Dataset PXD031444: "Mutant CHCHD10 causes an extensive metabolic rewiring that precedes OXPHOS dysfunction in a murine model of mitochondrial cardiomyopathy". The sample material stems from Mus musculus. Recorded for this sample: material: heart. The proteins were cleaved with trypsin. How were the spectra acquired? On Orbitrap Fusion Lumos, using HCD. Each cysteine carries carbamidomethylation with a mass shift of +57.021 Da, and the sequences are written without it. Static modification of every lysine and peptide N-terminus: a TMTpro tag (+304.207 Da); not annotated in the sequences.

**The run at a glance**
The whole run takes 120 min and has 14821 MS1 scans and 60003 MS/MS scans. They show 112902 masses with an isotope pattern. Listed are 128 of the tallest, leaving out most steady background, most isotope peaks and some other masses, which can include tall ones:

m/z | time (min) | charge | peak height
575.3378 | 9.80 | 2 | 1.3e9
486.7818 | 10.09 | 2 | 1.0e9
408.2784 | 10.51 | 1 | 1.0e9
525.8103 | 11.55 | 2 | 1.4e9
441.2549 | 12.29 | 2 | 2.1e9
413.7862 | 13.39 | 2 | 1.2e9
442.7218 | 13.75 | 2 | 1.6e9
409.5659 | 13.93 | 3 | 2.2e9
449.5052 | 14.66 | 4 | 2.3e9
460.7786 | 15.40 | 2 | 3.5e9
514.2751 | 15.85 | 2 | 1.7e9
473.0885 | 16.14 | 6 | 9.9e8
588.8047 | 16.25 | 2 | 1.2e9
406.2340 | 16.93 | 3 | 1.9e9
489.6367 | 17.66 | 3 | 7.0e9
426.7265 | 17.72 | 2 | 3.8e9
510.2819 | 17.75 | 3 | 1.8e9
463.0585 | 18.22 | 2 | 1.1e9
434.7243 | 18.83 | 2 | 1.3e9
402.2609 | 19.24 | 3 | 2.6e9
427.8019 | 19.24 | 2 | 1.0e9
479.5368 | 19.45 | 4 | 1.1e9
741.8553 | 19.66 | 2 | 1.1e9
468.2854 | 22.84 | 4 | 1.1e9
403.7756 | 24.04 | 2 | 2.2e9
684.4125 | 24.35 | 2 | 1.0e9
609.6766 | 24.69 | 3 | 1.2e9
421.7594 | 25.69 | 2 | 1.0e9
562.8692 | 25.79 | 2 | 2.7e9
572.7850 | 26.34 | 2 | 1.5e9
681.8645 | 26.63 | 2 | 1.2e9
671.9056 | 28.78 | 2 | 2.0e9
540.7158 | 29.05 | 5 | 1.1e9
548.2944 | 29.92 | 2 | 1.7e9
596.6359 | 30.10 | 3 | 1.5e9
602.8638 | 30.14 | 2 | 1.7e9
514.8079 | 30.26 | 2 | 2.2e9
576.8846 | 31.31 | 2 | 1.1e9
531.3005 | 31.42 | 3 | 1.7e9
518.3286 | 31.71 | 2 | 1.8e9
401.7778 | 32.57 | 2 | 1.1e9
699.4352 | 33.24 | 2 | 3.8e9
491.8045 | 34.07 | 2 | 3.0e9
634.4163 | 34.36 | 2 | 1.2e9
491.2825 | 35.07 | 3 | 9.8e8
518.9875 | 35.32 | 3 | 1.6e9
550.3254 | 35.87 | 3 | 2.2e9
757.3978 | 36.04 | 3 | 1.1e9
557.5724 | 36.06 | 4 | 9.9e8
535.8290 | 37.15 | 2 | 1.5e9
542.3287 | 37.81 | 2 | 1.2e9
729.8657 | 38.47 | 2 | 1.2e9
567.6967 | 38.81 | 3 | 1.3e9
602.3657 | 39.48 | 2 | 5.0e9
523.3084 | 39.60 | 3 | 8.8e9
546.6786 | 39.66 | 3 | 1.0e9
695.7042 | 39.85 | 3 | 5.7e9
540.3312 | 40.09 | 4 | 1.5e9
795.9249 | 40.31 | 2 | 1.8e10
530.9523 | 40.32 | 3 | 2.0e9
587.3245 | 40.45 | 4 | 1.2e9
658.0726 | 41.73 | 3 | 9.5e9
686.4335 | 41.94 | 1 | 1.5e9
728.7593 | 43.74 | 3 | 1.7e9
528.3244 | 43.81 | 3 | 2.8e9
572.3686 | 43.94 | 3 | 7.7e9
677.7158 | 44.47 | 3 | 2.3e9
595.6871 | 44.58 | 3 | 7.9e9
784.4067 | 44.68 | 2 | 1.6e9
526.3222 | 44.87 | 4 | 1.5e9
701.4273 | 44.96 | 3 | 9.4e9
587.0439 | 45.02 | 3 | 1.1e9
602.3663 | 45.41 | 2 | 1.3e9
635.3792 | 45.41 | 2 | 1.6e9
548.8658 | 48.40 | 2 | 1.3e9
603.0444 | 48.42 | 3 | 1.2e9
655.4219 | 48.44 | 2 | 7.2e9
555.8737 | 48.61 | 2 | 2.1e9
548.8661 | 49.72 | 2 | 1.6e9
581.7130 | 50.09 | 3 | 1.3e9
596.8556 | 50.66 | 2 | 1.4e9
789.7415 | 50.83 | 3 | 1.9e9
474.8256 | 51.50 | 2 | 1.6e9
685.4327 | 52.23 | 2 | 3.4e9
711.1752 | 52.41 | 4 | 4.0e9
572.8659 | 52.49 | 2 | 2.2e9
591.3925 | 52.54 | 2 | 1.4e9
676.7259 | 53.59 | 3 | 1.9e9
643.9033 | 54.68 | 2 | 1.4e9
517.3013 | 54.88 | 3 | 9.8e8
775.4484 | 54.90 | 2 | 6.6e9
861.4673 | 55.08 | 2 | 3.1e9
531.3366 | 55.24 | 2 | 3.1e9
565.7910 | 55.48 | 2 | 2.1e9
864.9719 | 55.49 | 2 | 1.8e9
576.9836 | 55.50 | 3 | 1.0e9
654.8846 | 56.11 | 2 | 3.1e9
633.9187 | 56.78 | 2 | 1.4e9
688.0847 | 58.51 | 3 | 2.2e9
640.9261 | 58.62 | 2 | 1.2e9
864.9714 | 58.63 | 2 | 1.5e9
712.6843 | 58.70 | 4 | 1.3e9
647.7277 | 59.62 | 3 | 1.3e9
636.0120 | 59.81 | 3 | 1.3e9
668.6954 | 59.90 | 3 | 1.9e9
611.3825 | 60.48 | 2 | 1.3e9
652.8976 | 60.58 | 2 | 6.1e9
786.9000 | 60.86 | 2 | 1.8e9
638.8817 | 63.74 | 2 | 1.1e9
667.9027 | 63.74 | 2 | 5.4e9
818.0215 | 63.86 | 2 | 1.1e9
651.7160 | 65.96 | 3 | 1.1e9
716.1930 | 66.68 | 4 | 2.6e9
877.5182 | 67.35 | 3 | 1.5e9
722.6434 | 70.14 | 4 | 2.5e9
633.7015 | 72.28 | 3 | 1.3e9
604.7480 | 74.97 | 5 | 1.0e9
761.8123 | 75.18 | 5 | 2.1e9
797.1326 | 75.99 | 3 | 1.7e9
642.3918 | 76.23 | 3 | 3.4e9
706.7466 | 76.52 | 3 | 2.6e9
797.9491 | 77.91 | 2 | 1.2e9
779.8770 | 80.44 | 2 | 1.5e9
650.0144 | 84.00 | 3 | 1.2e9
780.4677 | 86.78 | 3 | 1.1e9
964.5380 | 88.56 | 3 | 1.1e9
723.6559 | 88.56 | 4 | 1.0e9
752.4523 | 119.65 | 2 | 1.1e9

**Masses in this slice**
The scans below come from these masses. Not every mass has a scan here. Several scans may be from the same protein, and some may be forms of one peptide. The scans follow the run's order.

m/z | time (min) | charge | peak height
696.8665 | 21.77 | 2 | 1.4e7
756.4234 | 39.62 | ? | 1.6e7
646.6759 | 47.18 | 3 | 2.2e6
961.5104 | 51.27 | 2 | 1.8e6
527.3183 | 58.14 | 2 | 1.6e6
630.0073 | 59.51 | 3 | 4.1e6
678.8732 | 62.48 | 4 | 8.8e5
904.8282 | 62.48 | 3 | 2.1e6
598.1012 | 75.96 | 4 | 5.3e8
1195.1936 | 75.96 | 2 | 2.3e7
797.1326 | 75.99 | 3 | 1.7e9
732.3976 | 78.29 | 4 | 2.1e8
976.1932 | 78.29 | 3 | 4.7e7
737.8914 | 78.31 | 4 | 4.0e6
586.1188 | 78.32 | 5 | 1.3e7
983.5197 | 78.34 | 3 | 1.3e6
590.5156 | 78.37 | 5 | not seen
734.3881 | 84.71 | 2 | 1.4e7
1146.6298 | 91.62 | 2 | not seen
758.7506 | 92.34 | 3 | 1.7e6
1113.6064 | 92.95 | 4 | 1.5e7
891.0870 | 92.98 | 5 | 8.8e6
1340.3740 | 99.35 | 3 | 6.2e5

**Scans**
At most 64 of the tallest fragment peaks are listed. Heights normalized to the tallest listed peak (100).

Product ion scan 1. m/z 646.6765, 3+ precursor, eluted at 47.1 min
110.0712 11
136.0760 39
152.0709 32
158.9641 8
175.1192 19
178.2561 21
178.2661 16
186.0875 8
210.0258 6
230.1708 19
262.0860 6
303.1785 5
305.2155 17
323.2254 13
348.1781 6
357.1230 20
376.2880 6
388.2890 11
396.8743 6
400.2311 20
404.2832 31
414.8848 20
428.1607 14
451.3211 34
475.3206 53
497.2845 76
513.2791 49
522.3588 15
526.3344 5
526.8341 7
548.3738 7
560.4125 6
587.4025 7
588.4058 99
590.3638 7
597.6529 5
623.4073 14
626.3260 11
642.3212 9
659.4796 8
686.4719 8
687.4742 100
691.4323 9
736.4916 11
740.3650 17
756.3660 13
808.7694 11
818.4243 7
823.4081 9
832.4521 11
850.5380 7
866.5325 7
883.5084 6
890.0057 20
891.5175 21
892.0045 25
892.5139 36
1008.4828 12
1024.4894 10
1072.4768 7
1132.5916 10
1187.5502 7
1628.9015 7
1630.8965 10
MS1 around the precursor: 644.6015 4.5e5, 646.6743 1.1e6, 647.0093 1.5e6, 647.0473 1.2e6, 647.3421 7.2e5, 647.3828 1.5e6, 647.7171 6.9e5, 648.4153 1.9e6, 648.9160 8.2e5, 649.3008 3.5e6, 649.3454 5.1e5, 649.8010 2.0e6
Marked peaks: 136.0760 immonium Y, 175.1192 y1, 303.1785 y3, 305.2155 intact tag, 376.2880 a1, 400.2311 y4, 404.2832 b1, 475.3206 b2, 513.2791 y5, 560.4125 a3, 588.4058 b3, 642.3212 y6, 659.4796 a4, 687.4742 b4, 756.3660 y7, 850.5380 b5, 1024.4894 y10-CH4SO, 1187.5502 y11-CH4SO
Candidate: VALVYGQM[+15.9949]NEP[+15.9949]PGAR 0.50; or VALVYGQM[+15.9949]NEPP[+15.9949]GAR 0.20
The doubt is over which residue is modified.

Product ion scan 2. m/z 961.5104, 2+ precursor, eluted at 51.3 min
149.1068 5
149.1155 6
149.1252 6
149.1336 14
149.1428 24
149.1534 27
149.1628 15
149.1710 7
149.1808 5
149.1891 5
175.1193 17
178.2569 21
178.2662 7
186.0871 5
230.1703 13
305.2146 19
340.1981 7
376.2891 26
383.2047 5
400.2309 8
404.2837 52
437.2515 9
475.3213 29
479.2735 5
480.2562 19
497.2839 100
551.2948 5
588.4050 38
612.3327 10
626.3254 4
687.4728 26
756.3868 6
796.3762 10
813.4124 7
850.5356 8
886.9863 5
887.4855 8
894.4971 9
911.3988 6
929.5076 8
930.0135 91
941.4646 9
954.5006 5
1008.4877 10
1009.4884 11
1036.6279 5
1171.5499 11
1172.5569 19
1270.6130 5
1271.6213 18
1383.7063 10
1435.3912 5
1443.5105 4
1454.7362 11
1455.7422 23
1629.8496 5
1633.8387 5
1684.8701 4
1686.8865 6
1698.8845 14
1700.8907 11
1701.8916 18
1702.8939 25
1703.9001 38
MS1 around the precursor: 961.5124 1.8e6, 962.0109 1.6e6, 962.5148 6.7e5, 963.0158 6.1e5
Marked peaks: 175.1193 y1, 305.2146 intact tag, 376.2891 a1, 383.2047 y4-NH3, 400.2309 y4, 404.2837 b1, 475.3213 b2, 480.2562 y5-NH3, 497.2839 y5, 588.4050 b3, 626.3254 y6, 687.4728 b4, 850.5356 b5, 929.5076 parent-CH4SO(2+), 1008.4877 y10-CH4SO, 1009.4884 y10-CH4SO M+1, 1171.5499 y11-CH4SO, 1270.6130 y12-CH4SO, 1383.7063 y13-CH4SO, 1454.7362 y14-CH4SO
Candidate: VALVYGQM[+15.9949]NEPPGAR 0.99

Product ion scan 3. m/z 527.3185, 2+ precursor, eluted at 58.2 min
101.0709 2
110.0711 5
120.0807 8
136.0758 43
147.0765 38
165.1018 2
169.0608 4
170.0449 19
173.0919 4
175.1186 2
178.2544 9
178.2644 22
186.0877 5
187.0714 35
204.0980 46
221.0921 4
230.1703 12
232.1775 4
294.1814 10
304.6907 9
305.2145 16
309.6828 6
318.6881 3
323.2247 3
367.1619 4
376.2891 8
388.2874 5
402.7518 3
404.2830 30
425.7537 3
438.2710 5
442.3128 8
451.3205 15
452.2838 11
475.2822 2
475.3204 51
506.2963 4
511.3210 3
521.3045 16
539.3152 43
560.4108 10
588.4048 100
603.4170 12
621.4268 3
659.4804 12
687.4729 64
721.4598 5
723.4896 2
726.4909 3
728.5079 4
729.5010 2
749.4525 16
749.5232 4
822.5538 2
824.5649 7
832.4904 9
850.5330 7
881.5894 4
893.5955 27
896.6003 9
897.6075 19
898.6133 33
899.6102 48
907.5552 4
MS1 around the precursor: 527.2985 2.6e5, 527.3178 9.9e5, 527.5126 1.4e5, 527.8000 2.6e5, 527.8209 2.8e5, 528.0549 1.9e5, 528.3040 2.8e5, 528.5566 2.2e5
Against scan 2, this peptide measures about 868.38 Da lighter. The peaks in common include that scan's b1, b2, b3, b4 and b5.
Marked peaks: 101.0709 immonium Q, 136.0758 immonium Y, 147.0765 y1, 186.0877 y2-H2O, 187.0714 y2-NH3, 204.0980 y2, 221.0921 internal YG, 305.2145 intact tag, 367.1619 y3, 376.2891 a1, 404.2830 b1, 475.3204 b2, 560.4108 a3, 588.4048 b3, 659.4804 a4, 687.4729 b4, 850.5330 b5, 907.5552 b6
Candidate: VALVYGQ 0.98

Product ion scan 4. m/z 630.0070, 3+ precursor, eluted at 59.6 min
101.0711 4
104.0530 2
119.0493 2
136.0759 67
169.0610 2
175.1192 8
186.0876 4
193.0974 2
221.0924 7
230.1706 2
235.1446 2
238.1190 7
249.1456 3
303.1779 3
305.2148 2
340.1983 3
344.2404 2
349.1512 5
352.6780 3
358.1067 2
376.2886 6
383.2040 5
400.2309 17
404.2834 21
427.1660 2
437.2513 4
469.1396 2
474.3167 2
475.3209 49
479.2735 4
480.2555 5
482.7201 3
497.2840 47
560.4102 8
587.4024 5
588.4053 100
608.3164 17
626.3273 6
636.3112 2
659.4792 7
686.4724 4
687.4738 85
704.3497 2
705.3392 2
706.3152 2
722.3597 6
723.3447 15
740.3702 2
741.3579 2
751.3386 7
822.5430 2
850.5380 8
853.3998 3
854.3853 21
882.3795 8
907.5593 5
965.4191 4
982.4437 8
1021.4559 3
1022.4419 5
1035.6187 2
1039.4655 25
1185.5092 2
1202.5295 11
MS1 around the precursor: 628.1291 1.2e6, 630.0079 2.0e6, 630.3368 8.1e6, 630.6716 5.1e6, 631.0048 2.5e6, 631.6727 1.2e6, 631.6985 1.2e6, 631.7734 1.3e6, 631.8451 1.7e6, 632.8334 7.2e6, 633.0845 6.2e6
Marked peaks: no assignments
Candidate: unassigned

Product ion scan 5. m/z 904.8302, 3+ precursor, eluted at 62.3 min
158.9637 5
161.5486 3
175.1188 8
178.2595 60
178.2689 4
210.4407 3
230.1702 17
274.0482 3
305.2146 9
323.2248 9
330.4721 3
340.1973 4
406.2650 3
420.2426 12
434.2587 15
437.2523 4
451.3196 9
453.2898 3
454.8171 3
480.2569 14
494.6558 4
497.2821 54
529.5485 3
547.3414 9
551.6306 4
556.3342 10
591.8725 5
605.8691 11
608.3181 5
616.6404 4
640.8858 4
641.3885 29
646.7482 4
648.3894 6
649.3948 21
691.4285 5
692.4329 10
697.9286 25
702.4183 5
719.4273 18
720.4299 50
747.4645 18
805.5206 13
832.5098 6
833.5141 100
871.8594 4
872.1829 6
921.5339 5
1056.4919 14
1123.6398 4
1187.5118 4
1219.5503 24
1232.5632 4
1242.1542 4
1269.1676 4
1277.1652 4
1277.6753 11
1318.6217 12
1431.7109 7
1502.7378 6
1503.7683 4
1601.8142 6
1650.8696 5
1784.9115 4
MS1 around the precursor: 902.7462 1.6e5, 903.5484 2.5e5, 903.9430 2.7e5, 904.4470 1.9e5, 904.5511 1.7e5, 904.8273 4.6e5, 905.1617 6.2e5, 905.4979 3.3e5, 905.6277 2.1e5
Marked peaks: 175.1188 y1, 305.2146 intact tag, 420.2426 b1, 480.2569 y5-NH3, 497.2821 y5, 556.3342 b5(2+), 605.8691 b6(2+), 608.3181 y6-H2O, 641.3885 b7(2+), 697.9286 b8(2+), 747.4645 b9(2+), 921.5339 b12(2+), 1056.4919 y10, 1219.5503 y11, 1318.6217 y12, 1431.7109 y13, 1502.7378 y14, 1601.8142 y15
Candidate: DATSKVALVYGQMNEPPGAR 0.99

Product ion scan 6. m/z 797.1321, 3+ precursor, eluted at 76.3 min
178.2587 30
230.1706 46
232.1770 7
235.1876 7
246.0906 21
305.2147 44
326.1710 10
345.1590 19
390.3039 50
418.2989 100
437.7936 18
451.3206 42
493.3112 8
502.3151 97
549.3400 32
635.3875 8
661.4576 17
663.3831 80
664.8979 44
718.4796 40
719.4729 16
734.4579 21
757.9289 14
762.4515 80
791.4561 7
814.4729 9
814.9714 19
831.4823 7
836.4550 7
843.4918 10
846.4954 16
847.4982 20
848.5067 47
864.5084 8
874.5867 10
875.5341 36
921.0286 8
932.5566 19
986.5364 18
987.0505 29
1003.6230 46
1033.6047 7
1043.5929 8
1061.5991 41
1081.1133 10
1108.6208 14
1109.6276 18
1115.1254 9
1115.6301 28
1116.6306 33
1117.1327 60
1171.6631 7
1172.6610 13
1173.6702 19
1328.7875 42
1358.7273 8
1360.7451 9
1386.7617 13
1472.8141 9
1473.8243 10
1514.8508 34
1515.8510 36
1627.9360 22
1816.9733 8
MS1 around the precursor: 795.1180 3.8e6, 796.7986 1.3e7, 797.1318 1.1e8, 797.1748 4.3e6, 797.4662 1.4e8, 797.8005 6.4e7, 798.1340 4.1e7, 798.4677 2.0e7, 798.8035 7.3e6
Marked peaks: 246.0906 internal MN, 305.2147 intact tag, 326.1710 internal PID, 345.1590 internal MNV, 390.3039 a1, 418.2989 b1, 437.7936 y5(2+), 451.3206 y1, 493.3112 y6-H2O(2+), 502.3151 y6(2+), 549.3400 b2, 635.3875 a3, 661.4576 y3, 663.3831 b3, 664.8979 y9(2+), 718.4796 y4, 734.4579 a4, 757.9289 y11(2+), 762.4515 b4, 791.4561 parent-NH3(3+), 814.4729 y12(2+), 836.4550 b12(2+), 874.5867 y5, 875.5341 b5, 921.0286 y14(2+), 932.5566 b6, 1003.6230 y6, 1033.6047 a7, 1043.5929 b7-H2O, 1061.5991 b7, 1328.7875 y9, 1386.7617 b10, 1514.8508 y11, 1515.8510 y11 M+1, 1627.9360 y12
Candidate: IMNVIGEPIDERGPIK 0.99

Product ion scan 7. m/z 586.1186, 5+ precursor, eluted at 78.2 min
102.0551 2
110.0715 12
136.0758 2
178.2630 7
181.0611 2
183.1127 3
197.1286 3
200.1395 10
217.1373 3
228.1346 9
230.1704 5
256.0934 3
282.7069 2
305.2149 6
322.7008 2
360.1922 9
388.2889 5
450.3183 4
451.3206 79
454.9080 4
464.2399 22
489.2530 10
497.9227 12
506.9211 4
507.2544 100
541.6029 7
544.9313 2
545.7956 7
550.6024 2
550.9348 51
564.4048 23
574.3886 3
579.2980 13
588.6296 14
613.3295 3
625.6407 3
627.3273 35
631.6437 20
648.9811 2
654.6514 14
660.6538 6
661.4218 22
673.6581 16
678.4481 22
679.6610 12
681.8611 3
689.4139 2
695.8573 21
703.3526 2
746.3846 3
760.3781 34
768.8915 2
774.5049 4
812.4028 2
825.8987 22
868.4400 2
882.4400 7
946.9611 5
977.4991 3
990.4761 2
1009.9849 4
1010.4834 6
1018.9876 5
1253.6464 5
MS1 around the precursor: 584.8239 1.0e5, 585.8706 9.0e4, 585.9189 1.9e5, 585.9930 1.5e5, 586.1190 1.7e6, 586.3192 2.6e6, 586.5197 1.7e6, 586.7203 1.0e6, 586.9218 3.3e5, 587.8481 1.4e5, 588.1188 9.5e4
Marked peaks: 102.0551 immonium E, 110.0715 immonium H, 136.0758 immonium Y, 200.1395 internal IN-CO, 228.1346 internal IN, 282.7069 y2(2+), 305.2149 intact tag, 451.3206 y1, 464.2399 b9(3+), 489.2530 b6(2+), 507.2544 b10(3+), 545.7956 b7(2+), 550.9348 b11(3+), 564.4048 y2, 588.6296 b12(3+), 627.3273 b8(2+), 631.6437 b13(3+), 660.6538 b14(3+), 661.4218 y3-NH3, 678.4481 y3, 679.6610 b15(3+), 695.8573 b9(2+), 760.3781 b10(2+), 774.5049 y4-NH3, 825.8987 b11(2+), 882.4400 b12(2+), 946.9611 b13(2+), 977.4991 b6, 990.4761 b14(2+), 1009.9849 b15-H2O(2+), 1010.4834 b15-NH3(2+), 1018.9876 b15(2+), 1253.6464 b8
Candidate: TREGNDLYHEMIESGVINLK 0.99

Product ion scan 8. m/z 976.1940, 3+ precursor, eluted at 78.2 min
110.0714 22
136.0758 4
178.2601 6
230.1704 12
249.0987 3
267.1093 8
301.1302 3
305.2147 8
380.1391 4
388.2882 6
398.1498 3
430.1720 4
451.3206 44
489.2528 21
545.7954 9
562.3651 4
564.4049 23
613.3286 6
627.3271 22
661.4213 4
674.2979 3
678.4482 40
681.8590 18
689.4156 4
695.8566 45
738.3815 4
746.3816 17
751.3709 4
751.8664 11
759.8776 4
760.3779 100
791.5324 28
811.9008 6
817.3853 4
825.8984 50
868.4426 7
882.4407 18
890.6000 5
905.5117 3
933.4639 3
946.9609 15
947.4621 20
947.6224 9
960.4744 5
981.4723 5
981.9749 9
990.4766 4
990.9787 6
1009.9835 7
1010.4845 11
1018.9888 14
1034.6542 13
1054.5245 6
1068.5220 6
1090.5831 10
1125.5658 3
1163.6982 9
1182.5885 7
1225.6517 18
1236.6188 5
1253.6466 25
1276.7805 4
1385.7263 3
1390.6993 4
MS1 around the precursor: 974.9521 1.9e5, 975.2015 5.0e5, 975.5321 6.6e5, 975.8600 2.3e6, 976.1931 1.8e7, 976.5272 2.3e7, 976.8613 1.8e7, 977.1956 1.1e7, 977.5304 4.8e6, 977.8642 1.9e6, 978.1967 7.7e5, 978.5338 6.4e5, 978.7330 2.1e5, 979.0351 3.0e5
Same neutral mass as scan 7, in a different charge state and at about the same time. Recurring here: scan 7's b11(2+), b12(2+), b13(2+), b14(2+), b15(2+), y1, y2 and y3.
Marked peaks: 110.0714 immonium H, 136.0758 immonium Y, 249.0987 internal HE-H2O, 267.1093 internal HE, 301.1302 internal YH, 305.2147 intact tag, 380.1391 internal HEM-H2O, 398.1498 internal HEM, 430.1720 internal YHE, 451.3206 y1, 489.2528 b6(2+), 545.7954 b7(2+), 562.3651 b2, 564.4049 y2, 627.3271 b8(2+), 661.4213 y3-NH3, 678.4482 y3, 695.8566 b9(2+), 751.3709 b10-H2O(2+), 751.8664 b10-NH3(2+), 760.3779 b10(2+), 791.5324 y4, 817.3853 b11-NH3(2+), 825.8984 b11(2+), 882.4407 b12(2+), 890.6000 y5, 946.9609 b13(2+), 947.4621 b13(2+) M+1, 947.6224 y6, 960.4744 b6-NH3, 981.4723 b14-H2O(2+), 981.9749 b14-H2O(2+) M+1, 990.4766 b14(2+), 990.9787 b14(2+) M+1, 1009.9835 b15-H2O(2+), 1010.4845 b15-NH3(2+), 1018.9888 b15(2+), 1034.6542 y7, 1068.5220 b16(2+), 1090.5831 b7, 1163.6982 y8, 1225.6517 a8, 1236.6188 b8-NH3, 1253.6466 b8, 1276.7805 y9, 1390.6993 b9
Candidate: TREGNDLYHEMIESGVINLK 0.99

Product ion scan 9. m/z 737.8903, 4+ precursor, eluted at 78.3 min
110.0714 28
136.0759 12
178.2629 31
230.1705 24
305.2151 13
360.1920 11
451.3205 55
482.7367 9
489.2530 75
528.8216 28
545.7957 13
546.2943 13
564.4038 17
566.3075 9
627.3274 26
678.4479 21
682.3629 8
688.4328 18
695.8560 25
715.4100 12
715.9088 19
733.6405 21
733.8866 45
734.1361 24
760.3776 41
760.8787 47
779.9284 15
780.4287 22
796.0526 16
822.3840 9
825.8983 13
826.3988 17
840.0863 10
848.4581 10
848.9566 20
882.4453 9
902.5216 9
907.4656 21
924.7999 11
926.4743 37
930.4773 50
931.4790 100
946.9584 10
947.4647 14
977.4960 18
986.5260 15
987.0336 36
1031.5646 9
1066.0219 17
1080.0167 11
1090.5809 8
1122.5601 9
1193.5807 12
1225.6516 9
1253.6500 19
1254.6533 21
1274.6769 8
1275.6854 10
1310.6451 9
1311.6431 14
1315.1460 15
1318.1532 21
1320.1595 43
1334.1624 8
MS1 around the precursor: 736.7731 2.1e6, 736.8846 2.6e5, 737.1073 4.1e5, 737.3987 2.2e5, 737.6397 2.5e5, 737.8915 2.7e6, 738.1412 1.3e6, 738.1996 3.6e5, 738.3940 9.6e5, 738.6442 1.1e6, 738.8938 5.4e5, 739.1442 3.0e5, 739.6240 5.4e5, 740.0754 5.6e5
Marked peaks: no assignments
Candidate: none found

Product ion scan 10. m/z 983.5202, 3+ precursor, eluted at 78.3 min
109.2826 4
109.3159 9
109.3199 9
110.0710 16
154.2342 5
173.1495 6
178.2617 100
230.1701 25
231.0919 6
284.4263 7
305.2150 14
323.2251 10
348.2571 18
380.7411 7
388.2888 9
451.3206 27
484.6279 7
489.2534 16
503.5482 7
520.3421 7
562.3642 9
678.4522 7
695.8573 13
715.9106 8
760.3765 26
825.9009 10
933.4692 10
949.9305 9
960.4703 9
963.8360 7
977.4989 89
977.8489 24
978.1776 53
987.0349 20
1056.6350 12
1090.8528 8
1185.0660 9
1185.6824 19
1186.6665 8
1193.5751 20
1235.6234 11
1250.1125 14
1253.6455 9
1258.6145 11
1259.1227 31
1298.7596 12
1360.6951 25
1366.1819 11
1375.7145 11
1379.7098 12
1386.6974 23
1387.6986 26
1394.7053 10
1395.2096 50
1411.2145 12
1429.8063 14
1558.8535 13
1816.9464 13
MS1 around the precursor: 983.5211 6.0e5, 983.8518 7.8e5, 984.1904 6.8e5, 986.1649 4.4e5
Marked peaks: 110.0710 immonium H, 305.2150 intact tag, 451.3206 y1, 489.2534 b6(2+), 562.3642 b2, 678.4522 y3, 695.8573 b9(2+), 760.3765 b10(2+), 825.9009 b11(2+), 960.4703 b6-NH3, 977.4989 b6, 977.8489 parent-NH3(3+), 978.1776 parent-NH3(3+) M+1, 1185.6824 y8, 1235.6234 b8-H2O, 1253.6455 b8, 1298.7596 y9, 1429.8063 y10, 1558.8535 y11
Candidate: TREGNDLYHEMIESGVINLK with a sodium ion in place of a proton (+21.982 Da) (unlocalised) 0.40

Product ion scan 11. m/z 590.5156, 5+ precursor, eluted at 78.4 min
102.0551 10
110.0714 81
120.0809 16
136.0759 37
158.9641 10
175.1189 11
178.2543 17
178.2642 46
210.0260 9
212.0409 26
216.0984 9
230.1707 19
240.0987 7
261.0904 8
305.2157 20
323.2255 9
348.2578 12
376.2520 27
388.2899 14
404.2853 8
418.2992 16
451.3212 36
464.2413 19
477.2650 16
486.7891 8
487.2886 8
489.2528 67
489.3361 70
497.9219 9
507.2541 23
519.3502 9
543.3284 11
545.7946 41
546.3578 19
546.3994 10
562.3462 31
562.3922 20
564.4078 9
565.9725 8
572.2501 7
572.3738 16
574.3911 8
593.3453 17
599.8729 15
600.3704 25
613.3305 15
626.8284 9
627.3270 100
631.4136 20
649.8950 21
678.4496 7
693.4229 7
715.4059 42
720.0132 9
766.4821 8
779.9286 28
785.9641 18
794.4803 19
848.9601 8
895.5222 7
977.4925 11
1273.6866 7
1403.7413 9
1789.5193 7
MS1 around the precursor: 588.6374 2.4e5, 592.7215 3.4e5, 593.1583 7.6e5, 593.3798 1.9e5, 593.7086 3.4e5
Relative to scan 8, the neutral mass is about 21.98 Da heavier. Recurring here: scan 8's b6(2+), b7(2+), b8(2+), y1, y2 and y3.
Marked peaks: 102.0551 immonium E, 110.0714 immonium H, 136.0759 immonium Y, 261.0904 internal EM, 305.2157 intact tag, 451.3212 y1, 464.2413 b9(3+), 489.2528 b6(2+), 507.2541 b10(3+), 545.7946 b7(2+), 564.4078 y2, 565.9725 y12(3+), 593.3453 y8(2+), 627.3270 b8(2+), 678.4496 y3, 715.4059 y10(2+), 720.0132 b16(3+), 779.9286 y11(2+), 977.4925 b6
Candidate: TREGNDLYHEMIESGVINLK + a sodium ion in place of a proton (+21.982 Da) (site open) 0.90

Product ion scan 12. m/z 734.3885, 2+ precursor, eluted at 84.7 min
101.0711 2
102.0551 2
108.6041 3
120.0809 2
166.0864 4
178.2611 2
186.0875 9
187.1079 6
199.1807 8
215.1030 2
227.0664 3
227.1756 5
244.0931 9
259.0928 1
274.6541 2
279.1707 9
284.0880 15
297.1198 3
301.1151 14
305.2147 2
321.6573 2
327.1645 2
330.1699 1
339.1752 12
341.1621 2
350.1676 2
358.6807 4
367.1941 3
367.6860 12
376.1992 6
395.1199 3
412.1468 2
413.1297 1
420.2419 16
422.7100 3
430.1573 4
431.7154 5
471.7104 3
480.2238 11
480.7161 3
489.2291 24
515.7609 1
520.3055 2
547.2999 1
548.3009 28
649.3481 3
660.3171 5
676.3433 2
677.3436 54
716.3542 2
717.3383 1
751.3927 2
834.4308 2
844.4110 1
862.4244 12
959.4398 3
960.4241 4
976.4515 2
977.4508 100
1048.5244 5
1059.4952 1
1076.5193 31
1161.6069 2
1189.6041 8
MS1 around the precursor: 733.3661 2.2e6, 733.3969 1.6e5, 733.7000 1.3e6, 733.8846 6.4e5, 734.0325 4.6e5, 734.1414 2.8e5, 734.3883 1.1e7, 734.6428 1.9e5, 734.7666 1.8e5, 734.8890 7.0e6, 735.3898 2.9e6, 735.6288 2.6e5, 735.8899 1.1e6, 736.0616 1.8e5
Marked peaks: 101.0711 immonium Q, 102.0551 immonium E, 120.0809 immonium F, 166.0864 y1, 186.0875 internal GQ, 187.1079 internal DV-CO, 199.1807 internal LL-CO, 215.1030 internal DV, 227.1756 internal LL, 244.0931 internal QD, 279.1707 y2, 301.1151 internal GQD, 305.2147 intact tag, 420.2419 b1, 430.1573 internal EGQD, 520.3055 a2, 548.3009 b2, 649.3481 a3, 660.3171 b3-NH3, 677.3436 b3, 716.3542 b4-H2O, 717.3383 b4-NH3, 834.4308 a5, 844.4110 b5-H2O, 862.4244 b5, 959.4398 b6-H2O, 960.4241 b6-NH3, 977.4508 b6, 1048.5244 y9, 1059.4952 b7-NH3, 1076.5193 b7, 1161.6069 a8, 1189.6041 b8
Candidate: DQEGQDVLLF 0.99

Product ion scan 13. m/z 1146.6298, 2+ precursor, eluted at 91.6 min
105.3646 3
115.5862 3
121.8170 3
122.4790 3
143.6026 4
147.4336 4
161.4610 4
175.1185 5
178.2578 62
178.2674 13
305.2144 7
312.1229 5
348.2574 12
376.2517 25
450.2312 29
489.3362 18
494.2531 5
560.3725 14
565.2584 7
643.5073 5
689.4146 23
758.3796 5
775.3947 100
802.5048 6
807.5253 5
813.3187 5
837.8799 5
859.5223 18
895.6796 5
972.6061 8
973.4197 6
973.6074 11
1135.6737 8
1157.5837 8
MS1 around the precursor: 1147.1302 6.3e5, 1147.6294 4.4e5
Marked peaks: 175.1185 y1, 305.2144 intact tag, 348.2574 a1, 376.2517 b1, 450.2312 y4, 489.3362 b2, 560.3725 b3, 565.2584 y5, 689.4146 b4, 775.3947 y7, 802.5048 b5, 859.5223 b6, 972.6061 b7, 1135.6737 b8, 1157.5837 y11
Candidate: AIAELGIYPAVDPLDSTSR 0.99

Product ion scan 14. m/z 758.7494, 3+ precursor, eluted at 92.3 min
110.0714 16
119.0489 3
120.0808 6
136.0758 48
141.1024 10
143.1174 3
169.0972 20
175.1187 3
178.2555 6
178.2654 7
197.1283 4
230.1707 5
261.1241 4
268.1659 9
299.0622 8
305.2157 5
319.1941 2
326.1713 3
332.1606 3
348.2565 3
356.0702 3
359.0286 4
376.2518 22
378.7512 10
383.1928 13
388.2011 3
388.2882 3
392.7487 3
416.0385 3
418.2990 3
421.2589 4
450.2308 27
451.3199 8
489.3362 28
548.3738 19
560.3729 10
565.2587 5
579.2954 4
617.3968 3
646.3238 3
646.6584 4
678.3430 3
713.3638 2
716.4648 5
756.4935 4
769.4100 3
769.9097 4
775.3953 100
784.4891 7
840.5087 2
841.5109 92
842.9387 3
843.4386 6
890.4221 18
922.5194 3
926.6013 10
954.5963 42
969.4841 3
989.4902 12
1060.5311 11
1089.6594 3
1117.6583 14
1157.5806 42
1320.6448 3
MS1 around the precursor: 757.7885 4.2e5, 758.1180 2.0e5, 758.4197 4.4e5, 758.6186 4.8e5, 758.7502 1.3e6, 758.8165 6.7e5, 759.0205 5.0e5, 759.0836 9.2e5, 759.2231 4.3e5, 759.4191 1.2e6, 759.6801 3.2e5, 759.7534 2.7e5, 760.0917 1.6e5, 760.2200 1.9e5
Relative to scan 13, the neutral mass is about 18.02 Da lighter. The peaks in common include that scan's b1, b2, b3, y1, y4, y5, y7 and y11. Shifted by that mass: scan 13's b5 to 784.4891, b6 to 841.5109, b7 to 954.5963, b8 to 1117.6583.
Marked peaks: 136.0758 immonium Y, 141.1024 internal PA-CO, 169.0972 internal PA, 175.1187 y1, 261.1241 internal YP, 268.1659 internal PAV, 305.2157 intact tag, 326.1713 internal DPL, 332.1606 internal YPA, 348.2565 a1, 376.2518 b1, 383.1928 internal PAVD, 388.2011 y7(2+), 450.2308 y4, 489.3362 b2, 560.3729 b3, 565.2587 y5, 579.2954 y11(2+), 678.3430 y6, 756.4935 a5, 775.3953 y7, 784.4891 b5, 841.5109 b6, 890.4221 y8, 926.6013 a7, 954.5963 b7, 989.4902 y9, 1060.5311 y10, 1089.6594 a8, 1117.6583 b8, 1157.5806 y11, 1320.6448 y12
Candidate: AIAE[-18.0106]LGIYPAVDPLDSTSR 0.90

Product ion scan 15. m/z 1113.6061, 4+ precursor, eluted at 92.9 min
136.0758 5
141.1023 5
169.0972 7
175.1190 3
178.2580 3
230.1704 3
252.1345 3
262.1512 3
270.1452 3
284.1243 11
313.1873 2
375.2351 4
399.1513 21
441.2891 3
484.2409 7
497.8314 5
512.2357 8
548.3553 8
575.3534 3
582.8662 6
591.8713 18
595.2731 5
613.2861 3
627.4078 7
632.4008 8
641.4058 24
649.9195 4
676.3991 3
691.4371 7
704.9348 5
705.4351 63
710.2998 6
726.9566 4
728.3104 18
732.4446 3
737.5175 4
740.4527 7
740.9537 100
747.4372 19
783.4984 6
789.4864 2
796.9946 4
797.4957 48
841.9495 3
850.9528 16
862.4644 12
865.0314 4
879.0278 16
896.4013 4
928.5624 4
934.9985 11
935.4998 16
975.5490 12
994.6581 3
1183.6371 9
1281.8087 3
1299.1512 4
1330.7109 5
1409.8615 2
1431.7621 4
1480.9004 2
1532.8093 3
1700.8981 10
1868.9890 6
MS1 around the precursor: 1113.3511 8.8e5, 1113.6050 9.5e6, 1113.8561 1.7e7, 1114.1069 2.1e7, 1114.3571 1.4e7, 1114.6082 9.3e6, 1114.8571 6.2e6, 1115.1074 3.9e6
Marked peaks: 136.0758 immonium Y, 141.1023 internal PA-CO, 169.0972 internal PA, 175.1190 y1, 252.1345 internal PAT-H2O, 262.1512 y2, 270.1452 internal PAT, 284.1243 internal PAD, 313.1873 internal QAI, 375.2351 y3, 399.1513 internal PADD, 441.2891 b3(2+), 497.8314 b4(2+), 512.2357 internal PADDL, 548.3553 b5(2+), 575.3534 y5, 582.8662 b6-H2O(2+), 591.8713 b6(2+), 613.2861 internal PADDLT, 632.4008 b7-H2O(2+), 641.4058 b7(2+), 676.3991 y6, 705.4351 b8(2+), 732.4446 b9-NH3(2+), 737.5175 b1, 740.9537 b9(2+), 747.4372 y7, 797.4957 b10(2+), 841.9495 y16-H2O(2+), 850.9528 y16(2+), 862.4644 y8, 879.0278 b11(2+), 928.5624 b12(2+), 934.9985 y18(2+), 935.4998 y18(2+) M+1, 975.5490 y9, 994.6581 b4, 1183.6371 y11, 1281.8087 b7, 1330.7109 y12, 1409.8615 b8, 1431.7621 y13, 1480.9004 b9, 1532.8093 y14, 1700.8981 y16, 1868.9890 y18
Candidate: KGSITSVQAIYVPADDLTDPAPATTFAHLDATTVLSR 0.99

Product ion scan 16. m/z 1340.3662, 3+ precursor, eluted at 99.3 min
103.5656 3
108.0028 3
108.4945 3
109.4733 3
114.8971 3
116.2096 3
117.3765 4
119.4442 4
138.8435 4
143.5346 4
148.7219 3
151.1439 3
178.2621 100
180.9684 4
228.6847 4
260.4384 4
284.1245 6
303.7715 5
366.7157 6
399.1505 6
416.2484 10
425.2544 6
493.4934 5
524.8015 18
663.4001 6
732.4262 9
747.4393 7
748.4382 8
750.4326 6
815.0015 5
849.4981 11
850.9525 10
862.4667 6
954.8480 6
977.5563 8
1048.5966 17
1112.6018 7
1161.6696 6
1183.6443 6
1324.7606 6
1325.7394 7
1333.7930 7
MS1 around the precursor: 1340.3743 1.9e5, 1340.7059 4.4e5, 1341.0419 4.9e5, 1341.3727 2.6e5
Relative to scan 15, this peptide measures about 432.32 Da lighter. Shared peaks include scan 15's y7, y8, y11 and y16(2+). Shifted by that mass: that scan's b7 to 849.4981 (b6 here), b8 to 977.5563 (b7 here), b9 to 1048.5966 (b8 here).
Marked peaks: 284.1245 internal PAD, 399.1505 internal PADD, 663.4001 b4, 732.4262 b5-H2O, 747.4393 y7, 750.4326 b5, 849.4981 b6, 850.9525 y16(2+), 862.4667 y8, 977.5563 b7, 1048.5966 b8, 1112.6018 y10, 1161.6696 b9, 1183.6443 y11, 1324.7606 b10
Candidate: GSITSVQAIYVPADDLTDPAPATTFAHLDATTVLSR 0.90

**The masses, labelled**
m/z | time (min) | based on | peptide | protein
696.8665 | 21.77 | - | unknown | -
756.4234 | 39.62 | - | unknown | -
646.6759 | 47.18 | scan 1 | VALVYGQM[+15.9949]NEP[+15.9949]PGAR (only a guess) | Atp5f1b, if the peptide is right
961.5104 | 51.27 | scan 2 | VALVYGQM[+15.9949]NEPPGAR | Atp5f1b
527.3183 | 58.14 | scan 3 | VALVYGQ | Atp5f1b
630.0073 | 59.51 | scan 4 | unknown | -
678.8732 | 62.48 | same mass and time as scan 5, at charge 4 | DATSKVALVYGQMNEPPGAR | Atp5f1b
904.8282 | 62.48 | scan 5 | DATSKVALVYGQMNEPPGAR | Atp5f1b
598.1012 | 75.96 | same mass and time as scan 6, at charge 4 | IMNVIGEPIDERGPIK | Atp5f1b
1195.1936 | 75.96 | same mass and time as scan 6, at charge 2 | IMNVIGEPIDERGPIK | Atp5f1b
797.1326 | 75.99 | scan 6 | IMNVIGEPIDERGPIK | Atp5f1b
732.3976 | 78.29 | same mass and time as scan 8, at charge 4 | TREGNDLYHEMIESGVINLK | Atp5f1b
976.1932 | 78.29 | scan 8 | TREGNDLYHEMIESGVINLK | Atp5f1b
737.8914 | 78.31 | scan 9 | unknown | -
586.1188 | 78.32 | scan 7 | TREGNDLYHEMIESGVINLK | Atp5f1b
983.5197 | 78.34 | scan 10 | TREGNDLYHEMIESGVINLK + a sodium ion in place of a proton (+21.982 Da) (site open) (only a guess) | Atp5f1b, if the peptide is right
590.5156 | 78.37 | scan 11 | TREGNDLYHEMIESGVINLK with a sodium ion in place of a proton (+21.982 Da) (unlocalised) | Atp5f1b
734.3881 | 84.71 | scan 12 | DQEGQDVLLF | Atp5f1b
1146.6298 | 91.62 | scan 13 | AIAELGIYPAVDPLDSTSR | Atp5f1b
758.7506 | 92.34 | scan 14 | AIAE[-18.0106]LGIYPAVDPLDSTSR | Atp5f1b
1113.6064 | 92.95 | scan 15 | KGSITSVQAIYVPADDLTDPAPATTFAHLDATTVLSR | Atp5f1b
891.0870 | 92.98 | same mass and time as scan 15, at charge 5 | KGSITSVQAIYVPADDLTDPAPATTFAHLDATTVLSR | Atp5f1b
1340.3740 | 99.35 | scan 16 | GSITSVQAIYVPADDLTDPAPATTFAHLDATTVLSR | Atp5f1b

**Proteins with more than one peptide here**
- Scans 2, 3, 5, 6, 7, 8, 11, 12, 13, 14, 15 and 16: 9 peptides of ATP synthase F(1) complex catalytic subunit beta, mitochondrial (Atp5f1b, P56480). These scans cover residues 144-159, 240-279, 295-304 and 351-406 of its 529 residues. Scans 1 and 10 may belong here too.